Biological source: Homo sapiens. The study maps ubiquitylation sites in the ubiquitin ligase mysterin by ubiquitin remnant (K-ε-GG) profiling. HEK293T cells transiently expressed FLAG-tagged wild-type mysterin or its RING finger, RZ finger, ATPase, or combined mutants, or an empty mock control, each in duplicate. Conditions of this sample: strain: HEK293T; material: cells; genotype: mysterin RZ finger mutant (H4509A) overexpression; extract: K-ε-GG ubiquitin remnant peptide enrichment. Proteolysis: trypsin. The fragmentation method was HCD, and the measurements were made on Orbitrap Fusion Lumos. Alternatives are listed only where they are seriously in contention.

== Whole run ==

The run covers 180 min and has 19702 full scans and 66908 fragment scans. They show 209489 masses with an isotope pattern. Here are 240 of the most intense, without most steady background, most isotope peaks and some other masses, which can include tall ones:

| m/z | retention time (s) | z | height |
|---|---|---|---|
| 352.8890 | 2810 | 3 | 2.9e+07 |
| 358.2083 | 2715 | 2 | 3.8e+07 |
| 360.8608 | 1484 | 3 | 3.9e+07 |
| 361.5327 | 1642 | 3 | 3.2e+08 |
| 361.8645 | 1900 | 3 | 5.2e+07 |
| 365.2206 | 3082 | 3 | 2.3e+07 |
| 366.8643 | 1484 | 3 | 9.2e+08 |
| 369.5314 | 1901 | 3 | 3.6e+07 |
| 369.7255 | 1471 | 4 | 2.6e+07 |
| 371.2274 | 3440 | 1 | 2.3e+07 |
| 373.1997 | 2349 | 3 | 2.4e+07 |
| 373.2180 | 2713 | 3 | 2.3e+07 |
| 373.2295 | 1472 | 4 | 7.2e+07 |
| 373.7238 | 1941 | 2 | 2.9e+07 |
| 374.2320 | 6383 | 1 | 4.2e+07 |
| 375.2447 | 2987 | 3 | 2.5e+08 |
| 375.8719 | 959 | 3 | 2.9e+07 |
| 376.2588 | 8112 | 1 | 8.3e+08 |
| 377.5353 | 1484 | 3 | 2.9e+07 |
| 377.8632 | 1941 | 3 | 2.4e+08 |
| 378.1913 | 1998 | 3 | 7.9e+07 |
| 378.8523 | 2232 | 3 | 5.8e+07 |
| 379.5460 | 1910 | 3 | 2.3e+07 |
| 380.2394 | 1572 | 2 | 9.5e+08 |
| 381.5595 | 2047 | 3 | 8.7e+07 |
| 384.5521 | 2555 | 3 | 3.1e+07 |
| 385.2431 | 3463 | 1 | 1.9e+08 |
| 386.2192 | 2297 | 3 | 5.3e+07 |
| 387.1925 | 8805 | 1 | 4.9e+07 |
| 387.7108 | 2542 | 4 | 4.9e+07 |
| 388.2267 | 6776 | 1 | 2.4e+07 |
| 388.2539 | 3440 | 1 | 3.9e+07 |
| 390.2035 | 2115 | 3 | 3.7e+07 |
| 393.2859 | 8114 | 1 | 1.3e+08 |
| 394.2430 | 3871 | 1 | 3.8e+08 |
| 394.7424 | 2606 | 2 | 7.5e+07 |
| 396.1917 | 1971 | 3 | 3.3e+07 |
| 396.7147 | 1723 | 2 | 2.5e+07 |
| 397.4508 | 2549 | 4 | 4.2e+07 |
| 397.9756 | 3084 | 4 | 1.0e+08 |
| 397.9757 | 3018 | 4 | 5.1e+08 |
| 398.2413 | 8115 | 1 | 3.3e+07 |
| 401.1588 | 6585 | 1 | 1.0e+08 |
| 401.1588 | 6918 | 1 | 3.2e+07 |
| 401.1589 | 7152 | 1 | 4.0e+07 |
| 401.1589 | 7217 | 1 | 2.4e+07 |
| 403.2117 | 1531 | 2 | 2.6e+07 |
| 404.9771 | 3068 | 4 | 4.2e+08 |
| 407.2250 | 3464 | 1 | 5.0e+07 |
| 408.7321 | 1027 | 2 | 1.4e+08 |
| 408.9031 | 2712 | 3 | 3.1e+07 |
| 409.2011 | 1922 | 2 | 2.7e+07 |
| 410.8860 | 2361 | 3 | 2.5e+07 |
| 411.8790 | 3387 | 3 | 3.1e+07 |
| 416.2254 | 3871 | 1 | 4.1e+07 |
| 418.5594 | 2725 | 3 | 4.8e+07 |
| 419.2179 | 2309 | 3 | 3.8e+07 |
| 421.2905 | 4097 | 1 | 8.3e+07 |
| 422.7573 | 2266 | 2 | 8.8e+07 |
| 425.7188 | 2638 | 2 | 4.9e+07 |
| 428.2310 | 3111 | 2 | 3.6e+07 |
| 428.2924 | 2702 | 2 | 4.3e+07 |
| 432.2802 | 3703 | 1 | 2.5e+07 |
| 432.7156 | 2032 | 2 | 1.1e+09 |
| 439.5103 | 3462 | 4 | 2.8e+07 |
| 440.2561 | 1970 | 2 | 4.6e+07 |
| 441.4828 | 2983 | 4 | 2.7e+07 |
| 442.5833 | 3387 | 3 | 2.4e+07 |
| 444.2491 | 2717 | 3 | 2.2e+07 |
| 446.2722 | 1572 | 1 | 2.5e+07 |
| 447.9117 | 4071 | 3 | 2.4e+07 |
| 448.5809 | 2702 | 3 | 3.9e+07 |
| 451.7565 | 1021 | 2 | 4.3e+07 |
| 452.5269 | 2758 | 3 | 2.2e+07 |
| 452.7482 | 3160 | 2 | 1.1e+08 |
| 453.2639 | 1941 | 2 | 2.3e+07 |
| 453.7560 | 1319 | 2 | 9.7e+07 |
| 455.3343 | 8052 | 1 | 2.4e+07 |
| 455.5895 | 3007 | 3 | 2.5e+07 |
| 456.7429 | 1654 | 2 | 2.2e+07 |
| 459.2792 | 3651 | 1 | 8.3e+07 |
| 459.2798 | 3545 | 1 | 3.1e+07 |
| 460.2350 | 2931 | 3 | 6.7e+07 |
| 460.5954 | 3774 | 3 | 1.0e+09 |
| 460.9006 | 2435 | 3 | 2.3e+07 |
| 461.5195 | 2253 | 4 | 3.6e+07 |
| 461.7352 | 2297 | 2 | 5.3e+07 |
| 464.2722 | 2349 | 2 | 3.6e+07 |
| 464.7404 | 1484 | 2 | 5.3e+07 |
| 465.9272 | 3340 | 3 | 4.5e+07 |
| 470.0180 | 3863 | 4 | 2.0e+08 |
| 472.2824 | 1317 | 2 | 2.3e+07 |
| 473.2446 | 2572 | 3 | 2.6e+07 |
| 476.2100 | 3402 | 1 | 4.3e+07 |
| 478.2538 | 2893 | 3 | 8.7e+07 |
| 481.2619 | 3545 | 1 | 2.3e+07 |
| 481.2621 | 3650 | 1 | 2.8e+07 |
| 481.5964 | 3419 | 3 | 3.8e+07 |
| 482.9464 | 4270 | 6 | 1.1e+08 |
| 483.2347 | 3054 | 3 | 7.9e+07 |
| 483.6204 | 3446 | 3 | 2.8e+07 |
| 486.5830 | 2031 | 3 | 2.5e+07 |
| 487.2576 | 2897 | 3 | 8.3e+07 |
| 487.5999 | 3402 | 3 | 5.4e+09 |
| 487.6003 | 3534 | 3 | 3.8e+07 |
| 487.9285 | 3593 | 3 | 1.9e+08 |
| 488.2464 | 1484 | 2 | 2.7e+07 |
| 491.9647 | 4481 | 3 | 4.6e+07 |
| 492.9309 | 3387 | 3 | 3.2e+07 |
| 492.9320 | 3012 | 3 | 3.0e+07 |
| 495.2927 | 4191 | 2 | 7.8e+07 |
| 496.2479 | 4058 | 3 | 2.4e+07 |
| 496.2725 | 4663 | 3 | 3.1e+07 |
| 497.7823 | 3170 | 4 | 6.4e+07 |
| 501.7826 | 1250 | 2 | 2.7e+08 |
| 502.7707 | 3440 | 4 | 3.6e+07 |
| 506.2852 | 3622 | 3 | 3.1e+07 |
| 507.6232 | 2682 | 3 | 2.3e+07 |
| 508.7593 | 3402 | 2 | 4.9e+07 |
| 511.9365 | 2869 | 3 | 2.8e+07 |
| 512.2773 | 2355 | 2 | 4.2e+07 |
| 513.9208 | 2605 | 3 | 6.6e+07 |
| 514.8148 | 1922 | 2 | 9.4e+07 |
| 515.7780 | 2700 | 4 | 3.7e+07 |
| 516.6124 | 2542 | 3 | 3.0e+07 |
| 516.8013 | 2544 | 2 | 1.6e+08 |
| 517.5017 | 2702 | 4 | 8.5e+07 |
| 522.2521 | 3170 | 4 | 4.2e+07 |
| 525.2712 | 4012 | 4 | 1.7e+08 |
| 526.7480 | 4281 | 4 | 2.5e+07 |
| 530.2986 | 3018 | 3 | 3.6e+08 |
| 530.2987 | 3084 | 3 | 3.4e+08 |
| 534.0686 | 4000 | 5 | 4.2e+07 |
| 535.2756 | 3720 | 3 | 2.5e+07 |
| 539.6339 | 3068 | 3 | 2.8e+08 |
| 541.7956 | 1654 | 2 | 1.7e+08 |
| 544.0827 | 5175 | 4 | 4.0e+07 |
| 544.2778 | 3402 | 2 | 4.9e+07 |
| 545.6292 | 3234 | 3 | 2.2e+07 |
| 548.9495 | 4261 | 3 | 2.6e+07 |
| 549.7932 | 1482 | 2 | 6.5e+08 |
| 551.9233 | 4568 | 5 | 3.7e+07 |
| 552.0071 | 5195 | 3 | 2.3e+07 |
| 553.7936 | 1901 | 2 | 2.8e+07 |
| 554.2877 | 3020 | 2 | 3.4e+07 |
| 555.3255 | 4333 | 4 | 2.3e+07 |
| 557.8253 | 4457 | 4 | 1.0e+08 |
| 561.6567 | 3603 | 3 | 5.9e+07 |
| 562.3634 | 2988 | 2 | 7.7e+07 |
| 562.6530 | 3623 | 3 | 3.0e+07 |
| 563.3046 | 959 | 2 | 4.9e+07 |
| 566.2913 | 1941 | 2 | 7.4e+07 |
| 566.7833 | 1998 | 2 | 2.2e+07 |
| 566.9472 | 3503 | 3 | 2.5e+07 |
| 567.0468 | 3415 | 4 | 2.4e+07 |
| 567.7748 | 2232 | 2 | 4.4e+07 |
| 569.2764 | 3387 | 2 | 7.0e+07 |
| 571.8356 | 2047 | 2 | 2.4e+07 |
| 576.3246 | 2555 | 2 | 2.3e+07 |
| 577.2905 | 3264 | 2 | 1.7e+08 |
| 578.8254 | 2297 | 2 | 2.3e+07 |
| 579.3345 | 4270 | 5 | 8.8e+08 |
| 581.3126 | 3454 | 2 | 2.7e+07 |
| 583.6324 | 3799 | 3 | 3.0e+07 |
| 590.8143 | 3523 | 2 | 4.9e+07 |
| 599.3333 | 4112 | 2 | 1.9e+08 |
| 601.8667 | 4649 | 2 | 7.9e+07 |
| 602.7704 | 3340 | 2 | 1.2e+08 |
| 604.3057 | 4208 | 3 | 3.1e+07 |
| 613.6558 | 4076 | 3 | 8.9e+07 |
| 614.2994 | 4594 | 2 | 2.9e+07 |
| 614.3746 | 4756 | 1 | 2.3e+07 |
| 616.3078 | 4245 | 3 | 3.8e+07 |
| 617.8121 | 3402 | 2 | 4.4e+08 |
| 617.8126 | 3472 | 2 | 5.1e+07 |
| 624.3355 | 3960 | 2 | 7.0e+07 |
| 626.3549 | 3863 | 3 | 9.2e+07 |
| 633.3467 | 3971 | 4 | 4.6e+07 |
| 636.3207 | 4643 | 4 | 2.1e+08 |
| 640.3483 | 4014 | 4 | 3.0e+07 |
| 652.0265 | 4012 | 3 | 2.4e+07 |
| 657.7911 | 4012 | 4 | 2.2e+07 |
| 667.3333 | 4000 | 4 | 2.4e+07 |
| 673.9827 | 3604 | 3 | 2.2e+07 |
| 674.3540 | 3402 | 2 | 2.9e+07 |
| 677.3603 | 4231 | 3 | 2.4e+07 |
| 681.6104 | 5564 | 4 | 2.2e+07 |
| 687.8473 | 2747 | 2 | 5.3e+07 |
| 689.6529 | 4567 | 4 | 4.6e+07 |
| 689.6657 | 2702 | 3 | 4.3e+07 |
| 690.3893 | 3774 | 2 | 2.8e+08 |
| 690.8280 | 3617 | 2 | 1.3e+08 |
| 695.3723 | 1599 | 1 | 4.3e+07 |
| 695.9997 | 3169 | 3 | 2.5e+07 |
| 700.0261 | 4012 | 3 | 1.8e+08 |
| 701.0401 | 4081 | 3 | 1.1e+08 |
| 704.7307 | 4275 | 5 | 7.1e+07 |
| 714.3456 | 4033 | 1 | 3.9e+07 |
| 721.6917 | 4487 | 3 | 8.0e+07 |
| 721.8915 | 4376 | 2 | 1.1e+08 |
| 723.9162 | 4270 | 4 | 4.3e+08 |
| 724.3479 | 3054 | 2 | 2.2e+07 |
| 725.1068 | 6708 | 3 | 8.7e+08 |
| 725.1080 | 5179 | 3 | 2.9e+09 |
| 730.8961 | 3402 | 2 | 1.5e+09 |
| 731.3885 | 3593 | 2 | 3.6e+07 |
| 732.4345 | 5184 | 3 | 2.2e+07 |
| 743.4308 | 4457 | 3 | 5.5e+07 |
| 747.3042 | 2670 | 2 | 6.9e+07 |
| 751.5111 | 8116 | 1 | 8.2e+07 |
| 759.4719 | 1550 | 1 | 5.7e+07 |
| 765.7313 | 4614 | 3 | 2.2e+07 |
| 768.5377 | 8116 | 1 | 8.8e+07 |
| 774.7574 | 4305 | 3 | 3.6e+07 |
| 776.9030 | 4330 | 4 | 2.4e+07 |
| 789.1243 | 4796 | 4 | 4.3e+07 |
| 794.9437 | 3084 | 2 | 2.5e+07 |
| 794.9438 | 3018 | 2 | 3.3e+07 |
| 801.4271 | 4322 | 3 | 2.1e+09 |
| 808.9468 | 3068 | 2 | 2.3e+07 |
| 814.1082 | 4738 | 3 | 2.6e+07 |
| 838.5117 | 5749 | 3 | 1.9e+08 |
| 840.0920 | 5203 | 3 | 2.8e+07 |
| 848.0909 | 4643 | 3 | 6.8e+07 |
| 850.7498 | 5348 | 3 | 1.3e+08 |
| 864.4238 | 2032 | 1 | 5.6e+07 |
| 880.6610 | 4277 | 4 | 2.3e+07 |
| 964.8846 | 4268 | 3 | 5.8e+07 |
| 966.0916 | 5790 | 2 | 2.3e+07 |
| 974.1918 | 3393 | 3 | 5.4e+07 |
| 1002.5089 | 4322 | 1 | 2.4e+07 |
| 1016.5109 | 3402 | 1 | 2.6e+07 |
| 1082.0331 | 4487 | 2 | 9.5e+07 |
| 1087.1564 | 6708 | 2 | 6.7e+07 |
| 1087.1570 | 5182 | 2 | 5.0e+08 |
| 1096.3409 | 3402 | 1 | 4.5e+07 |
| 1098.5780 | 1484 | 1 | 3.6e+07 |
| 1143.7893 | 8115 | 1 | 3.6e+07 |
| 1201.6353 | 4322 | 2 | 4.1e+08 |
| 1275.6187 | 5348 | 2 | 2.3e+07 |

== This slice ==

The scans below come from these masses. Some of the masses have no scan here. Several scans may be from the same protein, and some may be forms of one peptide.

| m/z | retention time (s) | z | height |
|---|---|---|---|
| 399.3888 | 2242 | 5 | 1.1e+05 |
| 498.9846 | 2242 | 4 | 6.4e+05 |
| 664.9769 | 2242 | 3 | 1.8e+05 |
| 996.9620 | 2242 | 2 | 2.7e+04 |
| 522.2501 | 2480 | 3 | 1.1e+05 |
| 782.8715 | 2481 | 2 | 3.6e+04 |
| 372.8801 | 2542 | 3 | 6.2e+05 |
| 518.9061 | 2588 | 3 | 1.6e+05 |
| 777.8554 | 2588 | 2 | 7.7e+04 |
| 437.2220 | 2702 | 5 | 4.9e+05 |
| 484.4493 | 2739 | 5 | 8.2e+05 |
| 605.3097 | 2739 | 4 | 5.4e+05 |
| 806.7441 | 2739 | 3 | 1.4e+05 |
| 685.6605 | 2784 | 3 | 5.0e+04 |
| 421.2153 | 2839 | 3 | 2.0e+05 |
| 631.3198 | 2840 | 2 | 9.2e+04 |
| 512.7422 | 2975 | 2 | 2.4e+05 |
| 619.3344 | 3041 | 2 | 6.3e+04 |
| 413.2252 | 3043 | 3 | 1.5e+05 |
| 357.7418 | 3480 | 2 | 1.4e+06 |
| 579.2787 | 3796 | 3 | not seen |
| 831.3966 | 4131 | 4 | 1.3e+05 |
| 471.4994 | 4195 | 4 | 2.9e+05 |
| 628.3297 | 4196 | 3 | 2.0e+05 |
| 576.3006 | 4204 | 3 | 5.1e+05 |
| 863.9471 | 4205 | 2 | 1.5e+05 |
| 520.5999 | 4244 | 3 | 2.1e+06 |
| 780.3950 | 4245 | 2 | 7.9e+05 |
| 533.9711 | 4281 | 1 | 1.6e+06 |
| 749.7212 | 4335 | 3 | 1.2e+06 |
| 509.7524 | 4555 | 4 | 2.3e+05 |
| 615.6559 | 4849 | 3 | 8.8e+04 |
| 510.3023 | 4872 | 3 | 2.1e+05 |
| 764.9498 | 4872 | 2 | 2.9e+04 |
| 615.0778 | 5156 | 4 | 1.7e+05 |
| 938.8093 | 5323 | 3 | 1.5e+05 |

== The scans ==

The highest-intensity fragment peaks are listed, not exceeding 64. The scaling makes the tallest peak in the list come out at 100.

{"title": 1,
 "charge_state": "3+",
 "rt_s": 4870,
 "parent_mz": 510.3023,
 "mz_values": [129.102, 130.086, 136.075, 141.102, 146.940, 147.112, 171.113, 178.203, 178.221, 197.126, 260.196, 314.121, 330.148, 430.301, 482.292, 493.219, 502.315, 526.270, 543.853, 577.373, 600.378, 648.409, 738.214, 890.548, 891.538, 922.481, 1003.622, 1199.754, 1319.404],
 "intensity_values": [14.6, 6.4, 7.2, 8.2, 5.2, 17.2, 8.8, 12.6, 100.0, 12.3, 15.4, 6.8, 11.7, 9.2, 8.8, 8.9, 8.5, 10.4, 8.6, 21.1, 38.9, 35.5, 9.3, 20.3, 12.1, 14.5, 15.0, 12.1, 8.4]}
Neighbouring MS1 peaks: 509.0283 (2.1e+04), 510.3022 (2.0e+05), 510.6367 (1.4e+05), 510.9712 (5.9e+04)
Peak assignments:
147.11 → y1 +K
260.20 → y2 +L
430.30 → y4 +GI
577.37 → y5 +F
648.41 → y6 +A
890.55 → y7 +K[+114.0429]
1003.62 → y8 +I
502.32 → y8^2+
1199.75 → y10 +PV
600.38 → y10^2+
330.15 → b3 +MPT
526.27 → b5 +PV
129.10 → y1-H2O
130.09 → y1-NH3
171.11 → int(GI)
Suggested sequence: MPTPVIK[+114.0429]AFGILK (prob. 0.99)
Source protein: Fumarate hydratase, mitochondrial (FH, P07954)

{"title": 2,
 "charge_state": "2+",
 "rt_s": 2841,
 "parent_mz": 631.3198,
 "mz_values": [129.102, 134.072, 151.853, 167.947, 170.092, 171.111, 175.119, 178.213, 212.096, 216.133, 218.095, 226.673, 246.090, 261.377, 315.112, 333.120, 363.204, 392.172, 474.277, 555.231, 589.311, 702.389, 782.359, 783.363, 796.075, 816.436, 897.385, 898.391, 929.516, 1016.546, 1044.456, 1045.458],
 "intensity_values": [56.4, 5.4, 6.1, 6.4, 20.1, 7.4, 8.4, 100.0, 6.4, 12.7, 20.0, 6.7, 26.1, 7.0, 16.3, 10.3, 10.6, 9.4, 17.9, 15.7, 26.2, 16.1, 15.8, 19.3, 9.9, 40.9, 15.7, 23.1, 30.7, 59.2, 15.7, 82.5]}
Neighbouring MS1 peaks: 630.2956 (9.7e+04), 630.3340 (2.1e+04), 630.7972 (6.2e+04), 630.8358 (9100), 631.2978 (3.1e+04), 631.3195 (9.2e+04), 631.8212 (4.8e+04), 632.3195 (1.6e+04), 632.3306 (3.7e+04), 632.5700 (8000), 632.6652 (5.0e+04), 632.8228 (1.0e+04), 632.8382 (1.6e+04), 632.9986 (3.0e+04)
Peak assignments:
175.12 → y1 +R
474.28 → y3 +GK[+114.0429]
589.31 → y4 +D
702.39 → y5 +I
816.44 → y6 +N
929.52 → y7 +L
1016.55 → y8 +S
246.09 → b2 +NM
333.12 → b3 +S
315.11 → b3-H2O
218.10 → a2
Suggested sequence: NMSLNIDGK[+114.0429]R (prob. 0.99)
Source protein: GTP-binding protein Di-Ras1 (DIRAS1, O95057)

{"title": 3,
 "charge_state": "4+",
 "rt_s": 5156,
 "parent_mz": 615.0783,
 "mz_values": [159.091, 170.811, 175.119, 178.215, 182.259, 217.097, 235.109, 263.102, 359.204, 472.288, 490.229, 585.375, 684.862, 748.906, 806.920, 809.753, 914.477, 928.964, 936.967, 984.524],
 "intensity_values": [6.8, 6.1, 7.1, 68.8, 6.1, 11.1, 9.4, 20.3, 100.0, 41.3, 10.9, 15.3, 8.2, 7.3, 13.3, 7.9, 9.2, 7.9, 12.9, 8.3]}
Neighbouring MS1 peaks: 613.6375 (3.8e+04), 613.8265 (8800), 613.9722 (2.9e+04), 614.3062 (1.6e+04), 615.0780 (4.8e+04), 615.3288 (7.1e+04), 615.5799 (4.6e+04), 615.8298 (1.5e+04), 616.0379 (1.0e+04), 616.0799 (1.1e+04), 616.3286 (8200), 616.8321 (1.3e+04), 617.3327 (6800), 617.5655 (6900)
Peak assignments:
175.12 → y1 +R
359.20 → y3 +PS
472.29 → y4 +L
585.38 → y5 +L
806.92 → y13^2+
984.52 → y15^2+ +LK[+114.0429]
263.10 → b2 +FD
490.23 → b4 +VQ
936.97 → b14^2+
235.11 → a2
159.09 → imm(W)
Suggested sequence: FDVQLK[+114.0429]DLEKWQNNLLPSR (prob. 0.80); alternatively FDVQLKDLEK[+114.0429]WQNNLLPSR (prob. 0.10)
The peaks do not settle the modification site.
Source protein: Small ribosomal subunit protein uS8 (RPS15A, P62244)

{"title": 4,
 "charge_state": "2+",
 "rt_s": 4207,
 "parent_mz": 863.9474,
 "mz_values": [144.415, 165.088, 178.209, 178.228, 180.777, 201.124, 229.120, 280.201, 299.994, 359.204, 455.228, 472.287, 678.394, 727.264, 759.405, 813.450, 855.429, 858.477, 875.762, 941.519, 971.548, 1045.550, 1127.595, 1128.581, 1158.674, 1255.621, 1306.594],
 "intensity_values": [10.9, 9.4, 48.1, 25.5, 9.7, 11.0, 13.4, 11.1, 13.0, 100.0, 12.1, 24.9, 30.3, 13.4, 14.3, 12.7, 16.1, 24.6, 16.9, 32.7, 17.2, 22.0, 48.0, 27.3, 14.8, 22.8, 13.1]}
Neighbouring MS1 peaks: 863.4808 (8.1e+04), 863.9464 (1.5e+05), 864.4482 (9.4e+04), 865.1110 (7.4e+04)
Peak assignments:
359.20 → y3 +PSR
472.29 → y4 +L
813.45 → y7 +NNL
941.52 → y8 +Q
1127.60 → y9 +W
229.12 → b2 +DL
1255.62 → b9
201.12 → a2
855.43 → p-NH3^2+
Suggested sequence: DLEK[+114.0429]WQNNLLPSR (prob. 0.99)
Source protein: Small ribosomal subunit protein uS8 (RPS15A, P62244)

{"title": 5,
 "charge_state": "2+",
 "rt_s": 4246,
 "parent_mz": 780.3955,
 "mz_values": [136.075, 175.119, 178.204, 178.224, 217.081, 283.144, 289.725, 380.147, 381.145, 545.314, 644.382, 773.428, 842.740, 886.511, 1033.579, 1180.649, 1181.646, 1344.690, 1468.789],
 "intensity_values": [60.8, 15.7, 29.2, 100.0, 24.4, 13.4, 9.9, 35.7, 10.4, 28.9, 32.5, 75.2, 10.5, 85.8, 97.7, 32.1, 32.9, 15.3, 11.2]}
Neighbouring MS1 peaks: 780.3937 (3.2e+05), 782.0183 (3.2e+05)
Peak assignments:
175.12 → y1 +R
545.31 → y3 +QK[+114.0429]
644.38 → y4 +V
773.43 → y5 +E
886.51 → y6 +L
1033.58 → y7 +F
1180.65 → y8 +F
217.08 → b2 +TD
380.15 → b3 +Y
136.08 → imm(Y)
1181.65 → y8 isotope
Suggested sequence: TDYFFLEVQK[+114.0429]R (prob. 0.99)
Source protein: Zinc finger ZZ-type and EF-hand domain-containing protein 1 (ZZEF1, O43149)

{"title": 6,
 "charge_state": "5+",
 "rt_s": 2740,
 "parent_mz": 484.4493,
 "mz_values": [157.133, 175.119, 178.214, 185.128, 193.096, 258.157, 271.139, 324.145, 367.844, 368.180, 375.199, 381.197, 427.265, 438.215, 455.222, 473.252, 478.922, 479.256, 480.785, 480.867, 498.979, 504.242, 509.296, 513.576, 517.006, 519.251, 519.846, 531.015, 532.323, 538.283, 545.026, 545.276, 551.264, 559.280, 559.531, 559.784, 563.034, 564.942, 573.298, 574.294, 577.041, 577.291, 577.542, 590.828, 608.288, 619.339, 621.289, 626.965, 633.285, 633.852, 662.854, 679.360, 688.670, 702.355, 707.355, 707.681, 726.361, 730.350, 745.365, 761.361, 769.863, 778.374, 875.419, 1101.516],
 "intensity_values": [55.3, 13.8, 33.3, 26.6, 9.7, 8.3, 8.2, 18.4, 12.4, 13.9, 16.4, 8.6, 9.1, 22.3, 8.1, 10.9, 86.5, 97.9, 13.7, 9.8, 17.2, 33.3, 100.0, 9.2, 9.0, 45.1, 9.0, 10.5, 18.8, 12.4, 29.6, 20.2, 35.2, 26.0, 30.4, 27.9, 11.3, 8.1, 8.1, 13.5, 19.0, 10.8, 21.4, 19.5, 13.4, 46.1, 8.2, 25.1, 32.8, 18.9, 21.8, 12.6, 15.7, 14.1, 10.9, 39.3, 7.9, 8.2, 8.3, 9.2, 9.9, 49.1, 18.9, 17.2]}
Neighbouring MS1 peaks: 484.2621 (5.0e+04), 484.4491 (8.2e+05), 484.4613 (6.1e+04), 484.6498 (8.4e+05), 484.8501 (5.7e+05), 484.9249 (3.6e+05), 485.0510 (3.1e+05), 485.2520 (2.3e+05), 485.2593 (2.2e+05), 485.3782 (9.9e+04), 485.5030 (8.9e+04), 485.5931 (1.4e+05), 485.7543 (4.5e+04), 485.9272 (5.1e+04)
Peak assignments:
175.12 → y1 +R
375.20 → y3 +AE
504.24 → y4 +E
633.29 → y5 +E
381.20 → y6^2+ +K
875.42 → y7 +N
438.22 → y7^2+
1101.52 → y9 +PE
551.26 → y9^2+
367.84 → y9^3+
608.29 → y10^2+ +N
778.37 → y13^2+ +PDK
519.25 → y13^3+
564.94 → y14^3+ +H
626.97 → y15^3+ +W
707.68 → y16^3+ +K[+114.0429]
745.37 → y17^3+ +L
185.13 → b2 +LA
538.28 → b8^2+
769.86 → y13-NH3^2+
157.13 → a2
427.27 → int(ALK[+114.0429])
455.22 → int(PDKN)
368.18 → y9^3+ isotope
Suggested sequence: LALK[+114.0429]WHPDKNPENKEEAER (prob. 0.98)
Source protein: DnaJ homolog subfamily B member 6 (DNAJB6, O75190) (or a close relative)

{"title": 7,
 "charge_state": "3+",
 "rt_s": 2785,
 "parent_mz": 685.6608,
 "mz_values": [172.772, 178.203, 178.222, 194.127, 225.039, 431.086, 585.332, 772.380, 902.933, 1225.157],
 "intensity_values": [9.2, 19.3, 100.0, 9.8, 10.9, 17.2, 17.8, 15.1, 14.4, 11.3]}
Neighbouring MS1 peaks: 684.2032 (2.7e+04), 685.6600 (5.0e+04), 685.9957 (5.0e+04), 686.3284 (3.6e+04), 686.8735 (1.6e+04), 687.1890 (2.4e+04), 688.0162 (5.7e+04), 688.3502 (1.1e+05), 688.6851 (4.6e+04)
Peak assignments:
585.33 → y5
772.38 → y12^2+
902.93 → y14^2+ +NF
Suggested sequence: YSNFYNK[+114.0429]SQSHPALER (prob. 0.60)
Source protein: Cullin-7 (CUL7, Q14999), if the peptide is right

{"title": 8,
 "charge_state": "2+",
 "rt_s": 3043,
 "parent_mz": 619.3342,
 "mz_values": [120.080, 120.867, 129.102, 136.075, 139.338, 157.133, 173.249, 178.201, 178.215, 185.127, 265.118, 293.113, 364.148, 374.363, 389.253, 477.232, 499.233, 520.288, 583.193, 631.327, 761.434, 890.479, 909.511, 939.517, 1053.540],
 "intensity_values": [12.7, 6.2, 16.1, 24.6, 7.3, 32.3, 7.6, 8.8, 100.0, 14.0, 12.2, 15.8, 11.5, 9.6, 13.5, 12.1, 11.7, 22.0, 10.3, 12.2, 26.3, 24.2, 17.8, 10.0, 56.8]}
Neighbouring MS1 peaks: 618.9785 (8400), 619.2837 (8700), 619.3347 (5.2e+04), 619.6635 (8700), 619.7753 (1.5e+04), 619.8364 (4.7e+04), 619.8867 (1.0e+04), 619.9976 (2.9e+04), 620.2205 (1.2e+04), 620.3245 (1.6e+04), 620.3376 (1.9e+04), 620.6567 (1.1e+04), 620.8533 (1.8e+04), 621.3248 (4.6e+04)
Peak assignments:
389.25 → y2 +K[+114.0429]K
520.29 → y3 +M
761.43 → y5 +LQ
890.48 → y6 +E
1053.54 → y7 +Y
185.13 → b2 +AI
477.23 → b4 +YE
129.10 → y1-H2O
631.33 → y4-NH3
157.13 → a2
265.12 → int(YE-CO)
293.11 → int(YE)
136.08 → imm(Y)
Suggested sequence: AIYELQMK[+114.0429]K (prob. 0.95)
Source protein: Zinc finger ZZ-type and EF-hand domain-containing protein 1 (ZZEF1, O43149)

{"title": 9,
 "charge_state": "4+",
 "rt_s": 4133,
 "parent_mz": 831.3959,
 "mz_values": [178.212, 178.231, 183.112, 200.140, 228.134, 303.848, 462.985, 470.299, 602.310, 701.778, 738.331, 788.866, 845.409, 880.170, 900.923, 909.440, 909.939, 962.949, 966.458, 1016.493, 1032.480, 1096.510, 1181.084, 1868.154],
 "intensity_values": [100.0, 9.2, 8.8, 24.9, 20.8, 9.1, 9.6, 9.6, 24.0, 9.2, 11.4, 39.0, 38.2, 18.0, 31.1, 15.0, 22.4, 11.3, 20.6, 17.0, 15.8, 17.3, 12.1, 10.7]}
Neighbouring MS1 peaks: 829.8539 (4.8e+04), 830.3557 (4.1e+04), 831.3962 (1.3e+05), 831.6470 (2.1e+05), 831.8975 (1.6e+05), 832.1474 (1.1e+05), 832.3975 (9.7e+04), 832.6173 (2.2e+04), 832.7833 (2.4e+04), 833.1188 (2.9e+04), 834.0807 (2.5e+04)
Peak assignments:
602.31 → y5
738.33 → y13^2+
788.87 → y14^2+ +T
845.41 → y15^2+ +I
909.44 → y16^2+ +Q
1016.49 → y18^2+ +TL
1096.51 → y19^2+ +C[+57.0215]
228.13 → b2 +QV
1032.48 → b8
900.92 → y16-NH3^2+
200.14 → a2
909.94 → y16^2+ isotope
Suggested sequence: QVISC[+57.0215]DK[+114.0429]SVC[+57.0215]TLQITDTTGSHQFPAMQR (prob. 0.90)
Source protein: GTP-binding protein Di-Ras1 (DIRAS1, O95057)

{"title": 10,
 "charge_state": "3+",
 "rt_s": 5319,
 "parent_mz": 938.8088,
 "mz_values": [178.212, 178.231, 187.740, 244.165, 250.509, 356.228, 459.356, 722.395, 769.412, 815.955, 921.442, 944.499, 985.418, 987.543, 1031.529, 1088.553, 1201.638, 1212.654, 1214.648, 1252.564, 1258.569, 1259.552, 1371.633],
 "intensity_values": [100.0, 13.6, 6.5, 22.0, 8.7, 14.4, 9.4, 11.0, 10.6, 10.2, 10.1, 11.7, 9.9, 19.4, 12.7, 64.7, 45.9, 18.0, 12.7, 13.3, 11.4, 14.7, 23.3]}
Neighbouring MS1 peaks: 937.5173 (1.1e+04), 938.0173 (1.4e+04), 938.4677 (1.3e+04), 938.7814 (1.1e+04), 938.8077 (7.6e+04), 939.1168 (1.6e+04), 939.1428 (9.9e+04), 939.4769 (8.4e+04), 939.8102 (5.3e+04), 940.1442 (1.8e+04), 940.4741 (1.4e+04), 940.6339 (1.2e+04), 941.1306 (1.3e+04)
Peak assignments:
244.17 → y2 +PK
944.50 → y9
1031.53 → y10 +S
1088.55 → y11 +G
1201.64 → y12 +L
722.40 → y13^2+ +K[+114.0429]
1371.63 → b14
356.23 → int(LK[+114.0429])
Suggested sequence: APGMNTIDQGMAALK[+114.0429]LGSTEVASNVPK (prob. 0.90)
Source protein: YTH domain-containing family protein 2 (YTHDF2, Q9Y5A9)

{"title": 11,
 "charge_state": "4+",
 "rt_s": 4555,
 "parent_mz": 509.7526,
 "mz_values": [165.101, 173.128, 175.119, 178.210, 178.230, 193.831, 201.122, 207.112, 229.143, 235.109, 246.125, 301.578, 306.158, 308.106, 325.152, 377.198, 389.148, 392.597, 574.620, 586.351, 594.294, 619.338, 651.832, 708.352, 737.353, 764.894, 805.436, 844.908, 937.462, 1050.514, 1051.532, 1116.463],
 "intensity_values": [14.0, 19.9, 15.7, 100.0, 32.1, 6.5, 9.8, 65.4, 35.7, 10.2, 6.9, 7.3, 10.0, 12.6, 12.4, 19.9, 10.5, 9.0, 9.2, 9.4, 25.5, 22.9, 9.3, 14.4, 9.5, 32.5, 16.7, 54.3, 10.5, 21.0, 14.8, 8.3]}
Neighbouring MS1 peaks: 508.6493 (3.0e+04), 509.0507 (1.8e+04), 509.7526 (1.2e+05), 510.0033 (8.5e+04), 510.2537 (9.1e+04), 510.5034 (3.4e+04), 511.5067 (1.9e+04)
Peak assignments:
175.12 → y1 +R
306.16 → y2 +M
377.20 → y3 +A
619.34 → y4 +K[+114.0429]
207.11 → y4^3+
805.44 → y6 +SV
1050.51 → y8 +NM
594.29 → y9^2+ +H
708.35 → y11^2+ +DI
764.89 → y12^2+ +L
844.91 → y13^2+ +C[+57.0215]
201.12 → b2 +IS
173.13 → a2
235.11 → int(SF)
308.11 → int(FC[+57.0215])
389.15 → int(C[+57.0215]LD)
Suggested sequence: ISFC[+57.0215]LDIHNMSVK[+114.0429]AMR (prob. 0.99)
Source protein: 26S proteasome non-ATPase regulatory subunit 3 (PSMD3, O43242)

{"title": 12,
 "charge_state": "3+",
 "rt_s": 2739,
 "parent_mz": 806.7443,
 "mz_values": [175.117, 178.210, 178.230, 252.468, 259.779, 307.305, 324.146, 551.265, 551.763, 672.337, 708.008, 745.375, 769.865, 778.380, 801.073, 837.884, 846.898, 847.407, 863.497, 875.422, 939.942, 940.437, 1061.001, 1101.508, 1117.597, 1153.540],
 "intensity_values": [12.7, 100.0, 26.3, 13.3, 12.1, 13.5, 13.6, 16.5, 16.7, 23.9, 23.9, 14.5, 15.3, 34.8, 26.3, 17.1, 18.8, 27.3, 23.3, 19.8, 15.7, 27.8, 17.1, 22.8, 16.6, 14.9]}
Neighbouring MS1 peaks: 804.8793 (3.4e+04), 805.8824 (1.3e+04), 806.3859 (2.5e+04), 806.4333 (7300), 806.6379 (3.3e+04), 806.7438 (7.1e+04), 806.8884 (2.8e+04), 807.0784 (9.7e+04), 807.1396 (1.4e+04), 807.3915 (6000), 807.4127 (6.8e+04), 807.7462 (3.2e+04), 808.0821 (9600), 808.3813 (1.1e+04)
The same neutral mass as scan 6, at another charge and at about the same time. The peaks in common include scan 6's y1, y7, y9, y9^2+, y13^2+ and y17^3+.
Peak assignments:
175.12 → y1 +R
875.42 → y7
1101.51 → y9 +PE
551.27 → y9^2+
672.34 → y11^2+ +KN
778.38 → y13^2+ +PD
846.90 → y14^2+ +H
939.94 → y15^2+ +W
1061.00 → y16^2+ +K[+114.0429]
745.38 → y17^3+ +L
863.50 → b6
769.87 → y13-NH3^2+
837.88 → y14-H2O^2+
801.07 → p-NH3^3+
324.15 → int(WH)
551.76 → y9^2+ isotope
847.41 → y14^2+ isotope
940.44 → y15^2+ isotope
Suggested sequence: LALK[+114.0429]WHPDKNPENKEEAER (prob. 0.90)
Source protein: DnaJ homolog subfamily B member 6 (DNAJB6, O75190) (or a close relative)

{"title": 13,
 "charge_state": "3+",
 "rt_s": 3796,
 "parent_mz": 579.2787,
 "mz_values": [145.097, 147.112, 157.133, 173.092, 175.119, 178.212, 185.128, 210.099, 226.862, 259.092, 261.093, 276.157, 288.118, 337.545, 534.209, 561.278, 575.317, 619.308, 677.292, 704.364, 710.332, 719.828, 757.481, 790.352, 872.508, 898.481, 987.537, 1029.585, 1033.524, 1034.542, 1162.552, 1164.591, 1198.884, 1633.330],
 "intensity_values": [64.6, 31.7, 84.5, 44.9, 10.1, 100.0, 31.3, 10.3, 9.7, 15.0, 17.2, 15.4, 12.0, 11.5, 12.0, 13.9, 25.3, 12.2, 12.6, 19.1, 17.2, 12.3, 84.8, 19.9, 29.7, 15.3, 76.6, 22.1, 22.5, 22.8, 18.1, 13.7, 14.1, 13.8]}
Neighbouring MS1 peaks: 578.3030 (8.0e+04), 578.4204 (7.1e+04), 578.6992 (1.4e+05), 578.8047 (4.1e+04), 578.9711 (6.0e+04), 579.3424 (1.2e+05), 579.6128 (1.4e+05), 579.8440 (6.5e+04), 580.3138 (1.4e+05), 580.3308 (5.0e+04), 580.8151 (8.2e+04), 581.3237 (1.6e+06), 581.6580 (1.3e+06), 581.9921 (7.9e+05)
Peak assignments:
147.11 → y1 +K
276.16 → y2 +E
575.32 → y4 +WL
704.36 → y5 +E
1033.52 → y7 +SK[+114.0429]
1162.55 → y8 +E
185.13 → b2 +AL
157.13 → a2
Suggested sequence: ALEEMESK[+114.0429]EWLEK (prob. 0.99)
Source protein: E3 ubiquitin-protein ligase RNF14 (RNF14, Q9UBS8)

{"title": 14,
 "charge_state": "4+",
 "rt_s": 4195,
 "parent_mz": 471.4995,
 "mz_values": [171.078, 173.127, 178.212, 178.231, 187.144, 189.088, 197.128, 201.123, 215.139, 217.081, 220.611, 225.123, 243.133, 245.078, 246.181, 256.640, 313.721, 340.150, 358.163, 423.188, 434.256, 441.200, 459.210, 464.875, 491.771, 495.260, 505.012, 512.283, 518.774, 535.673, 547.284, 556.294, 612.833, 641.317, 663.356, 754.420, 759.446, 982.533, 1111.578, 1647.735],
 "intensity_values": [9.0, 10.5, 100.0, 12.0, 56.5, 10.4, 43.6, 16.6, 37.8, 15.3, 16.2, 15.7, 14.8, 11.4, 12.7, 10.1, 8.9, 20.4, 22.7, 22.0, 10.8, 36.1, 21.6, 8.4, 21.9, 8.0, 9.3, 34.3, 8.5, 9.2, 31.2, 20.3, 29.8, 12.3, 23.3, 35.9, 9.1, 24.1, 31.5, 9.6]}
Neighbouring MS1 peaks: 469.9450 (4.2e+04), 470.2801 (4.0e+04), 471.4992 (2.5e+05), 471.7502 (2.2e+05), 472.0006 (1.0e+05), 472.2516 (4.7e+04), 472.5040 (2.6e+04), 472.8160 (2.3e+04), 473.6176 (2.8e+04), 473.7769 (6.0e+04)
Peak assignments:
246.18 → y2 +VK
512.28 → y4 +EH
256.64 → y4^2+
754.42 → y5 +K[+114.0429]
434.26 → y6^2+ +I
982.53 → y7 +D
491.77 → y7^2+
1111.58 → y8 +E
556.29 → y8^2+
612.83 → y9^2+ +L
663.36 → y10^2+ +T
243.13 → b2 +EL
358.16 → b3 +D
459.21 → b4 +T
495.26 → y4-NH3
547.28 → y8-H2O^2+
225.12 → b2-H2O
340.15 → b3-H2O
441.20 → b4-H2O
641.32 → b6-H2O
215.14 → a2
173.13 → int(TV-CO)
189.09 → int(DT-CO)
201.12 → int(TV)
217.08 → int(DT)
245.08 → int(ED)
Suggested sequence: ELDTVTLEDIK[+114.0429]EHVK (prob. 0.99)
Source protein: 26S proteasome non-ATPase regulatory subunit 3 (PSMD3, O43242)

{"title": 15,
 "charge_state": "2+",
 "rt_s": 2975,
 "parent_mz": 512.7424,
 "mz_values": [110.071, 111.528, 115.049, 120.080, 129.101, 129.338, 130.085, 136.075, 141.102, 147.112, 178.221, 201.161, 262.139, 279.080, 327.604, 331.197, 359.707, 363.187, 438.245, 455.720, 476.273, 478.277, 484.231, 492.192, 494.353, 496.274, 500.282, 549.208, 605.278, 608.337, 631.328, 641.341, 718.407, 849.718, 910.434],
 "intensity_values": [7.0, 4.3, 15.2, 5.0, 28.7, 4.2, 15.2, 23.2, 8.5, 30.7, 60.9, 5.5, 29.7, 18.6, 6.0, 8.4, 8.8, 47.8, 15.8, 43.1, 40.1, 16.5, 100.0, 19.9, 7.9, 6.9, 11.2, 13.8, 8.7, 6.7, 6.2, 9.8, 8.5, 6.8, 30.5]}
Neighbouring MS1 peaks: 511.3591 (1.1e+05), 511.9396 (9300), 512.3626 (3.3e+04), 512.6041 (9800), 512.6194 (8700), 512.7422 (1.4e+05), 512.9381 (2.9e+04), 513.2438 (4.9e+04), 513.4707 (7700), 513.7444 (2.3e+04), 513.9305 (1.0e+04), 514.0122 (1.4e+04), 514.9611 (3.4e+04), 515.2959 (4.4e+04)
Peak assignments: no ion series assigned
Suggested sequence: unidentified

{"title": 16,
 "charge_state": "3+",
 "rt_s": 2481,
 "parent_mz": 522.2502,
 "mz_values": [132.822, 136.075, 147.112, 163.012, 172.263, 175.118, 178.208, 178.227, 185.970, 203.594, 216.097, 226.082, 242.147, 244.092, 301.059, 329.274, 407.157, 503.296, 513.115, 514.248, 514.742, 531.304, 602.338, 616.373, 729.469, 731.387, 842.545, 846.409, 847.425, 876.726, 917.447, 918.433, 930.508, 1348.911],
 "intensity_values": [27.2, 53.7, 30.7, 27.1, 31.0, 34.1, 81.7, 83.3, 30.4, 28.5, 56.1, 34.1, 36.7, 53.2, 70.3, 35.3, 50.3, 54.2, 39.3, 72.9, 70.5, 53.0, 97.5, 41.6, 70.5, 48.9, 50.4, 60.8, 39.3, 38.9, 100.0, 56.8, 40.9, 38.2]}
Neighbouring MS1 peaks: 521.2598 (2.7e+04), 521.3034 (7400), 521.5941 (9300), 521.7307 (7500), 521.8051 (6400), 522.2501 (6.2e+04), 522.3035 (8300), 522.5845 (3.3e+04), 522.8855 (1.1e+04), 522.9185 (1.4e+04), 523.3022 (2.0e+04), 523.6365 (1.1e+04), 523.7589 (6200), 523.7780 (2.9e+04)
Peak assignments:
175.12 → y1 +R
531.30 → y3 +NK[+114.0429]
602.34 → y4 +A
731.39 → y5 +E
846.41 → y6 +D
917.45 → y7 +A
244.09 → b2 +NE
407.16 → b3 +Y
514.25 → y8-H2O^2+
514.74 → y8-NH3^2+
226.08 → b2-H2O
216.10 → a2
136.08 → imm(Y)
Suggested sequence: NEYLQADEANK[+114.0429]R (prob. 0.99)
Source protein: E3 ubiquitin-protein ligase RNF14 (RNF14, Q9UBS8)

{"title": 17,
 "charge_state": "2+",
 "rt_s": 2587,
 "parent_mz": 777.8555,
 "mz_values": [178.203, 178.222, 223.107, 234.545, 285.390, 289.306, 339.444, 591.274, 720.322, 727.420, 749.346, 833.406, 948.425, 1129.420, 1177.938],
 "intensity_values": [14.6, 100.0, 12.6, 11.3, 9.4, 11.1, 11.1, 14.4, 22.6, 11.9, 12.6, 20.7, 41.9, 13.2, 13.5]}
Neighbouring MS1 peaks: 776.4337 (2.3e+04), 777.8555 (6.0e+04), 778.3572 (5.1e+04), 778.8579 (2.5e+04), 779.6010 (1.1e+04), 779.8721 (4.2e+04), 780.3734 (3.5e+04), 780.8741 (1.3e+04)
Peak assignments:
591.27 → y5
720.32 → y6 +E
833.41 → y7 +L
948.43 → y8 +D
223.11 → a2
Suggested sequence: SYNK[+114.0429]DLESAEER (prob. 0.90)
Source protein: 26S proteasome non-ATPase regulatory subunit 3 (PSMD3, O43242)

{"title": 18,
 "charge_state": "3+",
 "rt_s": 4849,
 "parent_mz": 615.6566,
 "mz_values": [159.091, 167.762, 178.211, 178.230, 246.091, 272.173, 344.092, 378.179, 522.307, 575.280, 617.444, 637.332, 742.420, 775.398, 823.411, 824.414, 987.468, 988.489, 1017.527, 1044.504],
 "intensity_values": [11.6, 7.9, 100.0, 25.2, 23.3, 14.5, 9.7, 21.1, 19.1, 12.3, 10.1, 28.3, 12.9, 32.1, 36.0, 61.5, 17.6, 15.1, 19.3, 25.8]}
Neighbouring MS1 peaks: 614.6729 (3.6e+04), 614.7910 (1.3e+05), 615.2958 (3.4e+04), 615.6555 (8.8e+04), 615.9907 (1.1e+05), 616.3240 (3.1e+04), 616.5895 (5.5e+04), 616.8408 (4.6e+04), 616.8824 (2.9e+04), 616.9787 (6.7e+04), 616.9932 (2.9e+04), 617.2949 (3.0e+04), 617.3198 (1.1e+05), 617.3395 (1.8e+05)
Peak assignments:
575.28 → y5
775.40 → y7 +SI
1017.53 → y8 +K[+114.0429]
246.09 → b2 +MN
Suggested sequence: MNVLADALK[+114.0429]SINNAEK (prob. 0.90)
Source protein: Small ribosomal subunit protein uS8 (RPS15A, P62244)

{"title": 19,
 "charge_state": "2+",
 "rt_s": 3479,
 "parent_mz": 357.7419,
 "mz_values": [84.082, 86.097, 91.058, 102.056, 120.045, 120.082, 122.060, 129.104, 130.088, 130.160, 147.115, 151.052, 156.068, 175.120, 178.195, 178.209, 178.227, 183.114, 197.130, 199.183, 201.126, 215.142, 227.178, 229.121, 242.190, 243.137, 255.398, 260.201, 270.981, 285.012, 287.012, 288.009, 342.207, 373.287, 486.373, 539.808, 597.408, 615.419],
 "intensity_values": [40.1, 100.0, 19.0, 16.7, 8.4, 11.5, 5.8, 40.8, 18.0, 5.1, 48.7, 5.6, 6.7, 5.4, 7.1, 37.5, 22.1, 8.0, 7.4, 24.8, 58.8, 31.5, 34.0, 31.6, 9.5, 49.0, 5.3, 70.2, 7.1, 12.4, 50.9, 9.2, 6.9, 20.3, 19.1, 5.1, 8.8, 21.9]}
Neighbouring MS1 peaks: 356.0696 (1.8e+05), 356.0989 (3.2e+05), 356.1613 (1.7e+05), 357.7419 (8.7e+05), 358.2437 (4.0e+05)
Peak assignments: no ion series assigned
Suggested sequence: no peptide assigned

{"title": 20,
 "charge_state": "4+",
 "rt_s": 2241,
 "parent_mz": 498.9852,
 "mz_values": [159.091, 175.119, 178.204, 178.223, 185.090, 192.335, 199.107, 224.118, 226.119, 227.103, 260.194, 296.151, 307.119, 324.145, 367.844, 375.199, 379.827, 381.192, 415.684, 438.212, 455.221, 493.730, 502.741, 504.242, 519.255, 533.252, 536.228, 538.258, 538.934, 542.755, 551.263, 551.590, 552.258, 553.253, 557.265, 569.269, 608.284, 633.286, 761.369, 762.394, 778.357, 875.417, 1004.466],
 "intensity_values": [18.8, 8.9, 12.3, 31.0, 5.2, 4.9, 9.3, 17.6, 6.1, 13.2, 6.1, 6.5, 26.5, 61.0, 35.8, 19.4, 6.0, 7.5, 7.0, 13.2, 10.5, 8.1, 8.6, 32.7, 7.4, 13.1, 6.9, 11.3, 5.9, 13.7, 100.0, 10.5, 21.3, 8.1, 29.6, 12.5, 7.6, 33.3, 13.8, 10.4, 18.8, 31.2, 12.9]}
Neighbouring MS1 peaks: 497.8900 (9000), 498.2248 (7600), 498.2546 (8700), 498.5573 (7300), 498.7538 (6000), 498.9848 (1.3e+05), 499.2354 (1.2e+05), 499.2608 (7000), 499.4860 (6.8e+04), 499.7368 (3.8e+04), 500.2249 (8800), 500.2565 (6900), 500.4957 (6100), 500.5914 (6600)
Relative to scan 6, this peptide measures about 425.30 Da lighter. Recurring here: scan 6's y4, y5, y6^2+, y7, y7^2+, y9^2+, y9^3+ and y10^2+.
Peak assignments:
175.12 → y1 +R
375.20 → y3 +AE
504.24 → y4 +E
633.29 → y5 +E
761.37 → y6 +K
381.19 → y6^2+
875.42 → y7 +N
438.21 → y7^2+
1004.47 → y8 +E
502.74 → y8^2+
551.26 → y9^2+ +P
367.84 → y9^3+
608.28 → y10^2+ +N
557.27 → y13^3+ +PDK[+114.0429]
324.15 → b2 +WH
536.23 → b4 +PD
778.36 → b5 +K[+114.0429]
493.73 → y8-H2O^2+
542.76 → y9-NH3^2+
296.15 → a2
199.11 → int(PE-CO)
227.10 → int(PE)
455.22 → int(PDK[+114.0429])
569.27 → int(PDK[+114.0429]N)
159.09 → imm(W)
Suggested sequence: WHPDK[+114.0429]NPENKEEAER (prob. 0.99)
Source protein: DnaJ homolog subfamily B member 6 (DNAJB6, O75190) (or a close relative)

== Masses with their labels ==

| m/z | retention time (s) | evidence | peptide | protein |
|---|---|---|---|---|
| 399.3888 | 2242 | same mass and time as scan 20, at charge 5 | WHPDK[+114.0429]NPENKEEAER | DNAJB6 (or a close relative) |
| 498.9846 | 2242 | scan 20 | WHPDK[+114.0429]NPENKEEAER | DNAJB6 (or a close relative) |
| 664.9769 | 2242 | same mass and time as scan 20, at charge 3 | WHPDK[+114.0429]NPENKEEAER | DNAJB6 (or a close relative) |
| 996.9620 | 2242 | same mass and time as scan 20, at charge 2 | WHPDK[+114.0429]NPENKEEAER | DNAJB6 (or a close relative) |
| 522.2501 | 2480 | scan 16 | NEYLQADEANK[+114.0429]R | RNF14 |
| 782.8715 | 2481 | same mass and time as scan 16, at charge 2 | NEYLQADEANK[+114.0429]R | RNF14 |
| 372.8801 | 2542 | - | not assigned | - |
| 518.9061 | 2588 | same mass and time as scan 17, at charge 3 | SYNK[+114.0429]DLESAEER | PSMD3 |
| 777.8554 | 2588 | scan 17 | SYNK[+114.0429]DLESAEER | PSMD3 |
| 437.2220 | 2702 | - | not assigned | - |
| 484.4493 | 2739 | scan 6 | LALK[+114.0429]WHPDKNPENKEEAER | DNAJB6 (or a close relative) |
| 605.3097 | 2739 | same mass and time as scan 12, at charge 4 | LALK[+114.0429]WHPDKNPENKEEAER | DNAJB6 (or a close relative) |
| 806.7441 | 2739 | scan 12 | LALK[+114.0429]WHPDKNPENKEEAER | DNAJB6 (or a close relative) |
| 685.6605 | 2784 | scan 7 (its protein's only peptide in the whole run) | YSNFYNK[+114.0429]SQSHPALER (uncertain) | CUL7, if the peptide is right (rests on one peptide) |
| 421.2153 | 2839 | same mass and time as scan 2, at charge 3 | NMSLNIDGK[+114.0429]R | DIRAS1 |
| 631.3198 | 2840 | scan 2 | NMSLNIDGK[+114.0429]R | DIRAS1 |
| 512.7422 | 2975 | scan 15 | not assigned | - |
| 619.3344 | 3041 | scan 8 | AIYELQMK[+114.0429]K | ZZEF1 |
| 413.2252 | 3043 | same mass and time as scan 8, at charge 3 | AIYELQMK[+114.0429]K | ZZEF1 |
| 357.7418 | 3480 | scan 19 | not assigned | - |
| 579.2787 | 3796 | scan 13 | ALEEMESK[+114.0429]EWLEK | RNF14 |
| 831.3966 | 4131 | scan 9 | QVISC[+57.0215]DK[+114.0429]SVC[+57.0215]TLQITDTTGSHQFPAMQR | DIRAS1 |
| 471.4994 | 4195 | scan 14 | ELDTVTLEDIK[+114.0429]EHVK | PSMD3 |
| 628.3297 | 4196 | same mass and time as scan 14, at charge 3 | ELDTVTLEDIK[+114.0429]EHVK | PSMD3 |
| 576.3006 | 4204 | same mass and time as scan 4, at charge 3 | DLEK[+114.0429]WQNNLLPSR | RPS15A |
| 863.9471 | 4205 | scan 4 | DLEK[+114.0429]WQNNLLPSR | RPS15A |
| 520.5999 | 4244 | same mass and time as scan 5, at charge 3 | TDYFFLEVQK[+114.0429]R | ZZEF1 |
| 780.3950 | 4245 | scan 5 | TDYFFLEVQK[+114.0429]R | ZZEF1 |
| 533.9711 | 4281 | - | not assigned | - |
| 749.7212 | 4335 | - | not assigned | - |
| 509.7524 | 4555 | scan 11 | ISFC[+57.0215]LDIHNMSVK[+114.0429]AMR | PSMD3 |
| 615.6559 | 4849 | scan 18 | MNVLADALK[+114.0429]SINNAEK | RPS15A |
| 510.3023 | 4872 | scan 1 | MPTPVIK[+114.0429]AFGILK | FH |
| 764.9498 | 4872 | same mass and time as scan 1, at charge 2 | MPTPVIK[+114.0429]AFGILK | FH |
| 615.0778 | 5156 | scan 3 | FDVQLK[+114.0429]DLEKWQNNLLPSR (site uncertain) | RPS15A |
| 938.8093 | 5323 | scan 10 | APGMNTIDQGMAALK[+114.0429]LGSTEVASNVPK | YTHDF2 |

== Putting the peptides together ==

- Scans 2 and 9: 2 peptides of GTP-binding protein Di-Ras1 (DIRAS1, O95057). These scans cover residues 46-73 and 172-181 of its 198 residues.
- Scans 3, 4 and 18: 3 peptides of Small ribosomal subunit protein uS8 (RPS15A, P62244). These scans cover residues 4-19 and 79-97 of its 130 residues.
- Scans 5 and 8: 2 peptides of Zinc finger ZZ-type and EF-hand domain-containing protein 1 (ZZEF1, O43149). These scans cover residues 2483-2502 of its 2961 residues.
- Scans 6, 12 and 20: 2 peptides of DnaJ homolog subfamily B member 6 (DNAJB6, O75190). These scans cover residues 26-44 of its 326 residues. Each could also come from a close relative.
- Scans 11, 14 and 17: 3 peptides of 26S proteasome non-ATPase regulatory subunit 3 (PSMD3, O43242). These scans cover residues 66-80, 480-495 and 500-511 of its 534 residues.
- Scans 13 and 16: 2 peptides of E3 ubiquitin-protein ligase RNF14 (RNF14, Q9UBS8). These scans cover residues 362-373 and 387-399 of its 474 residues.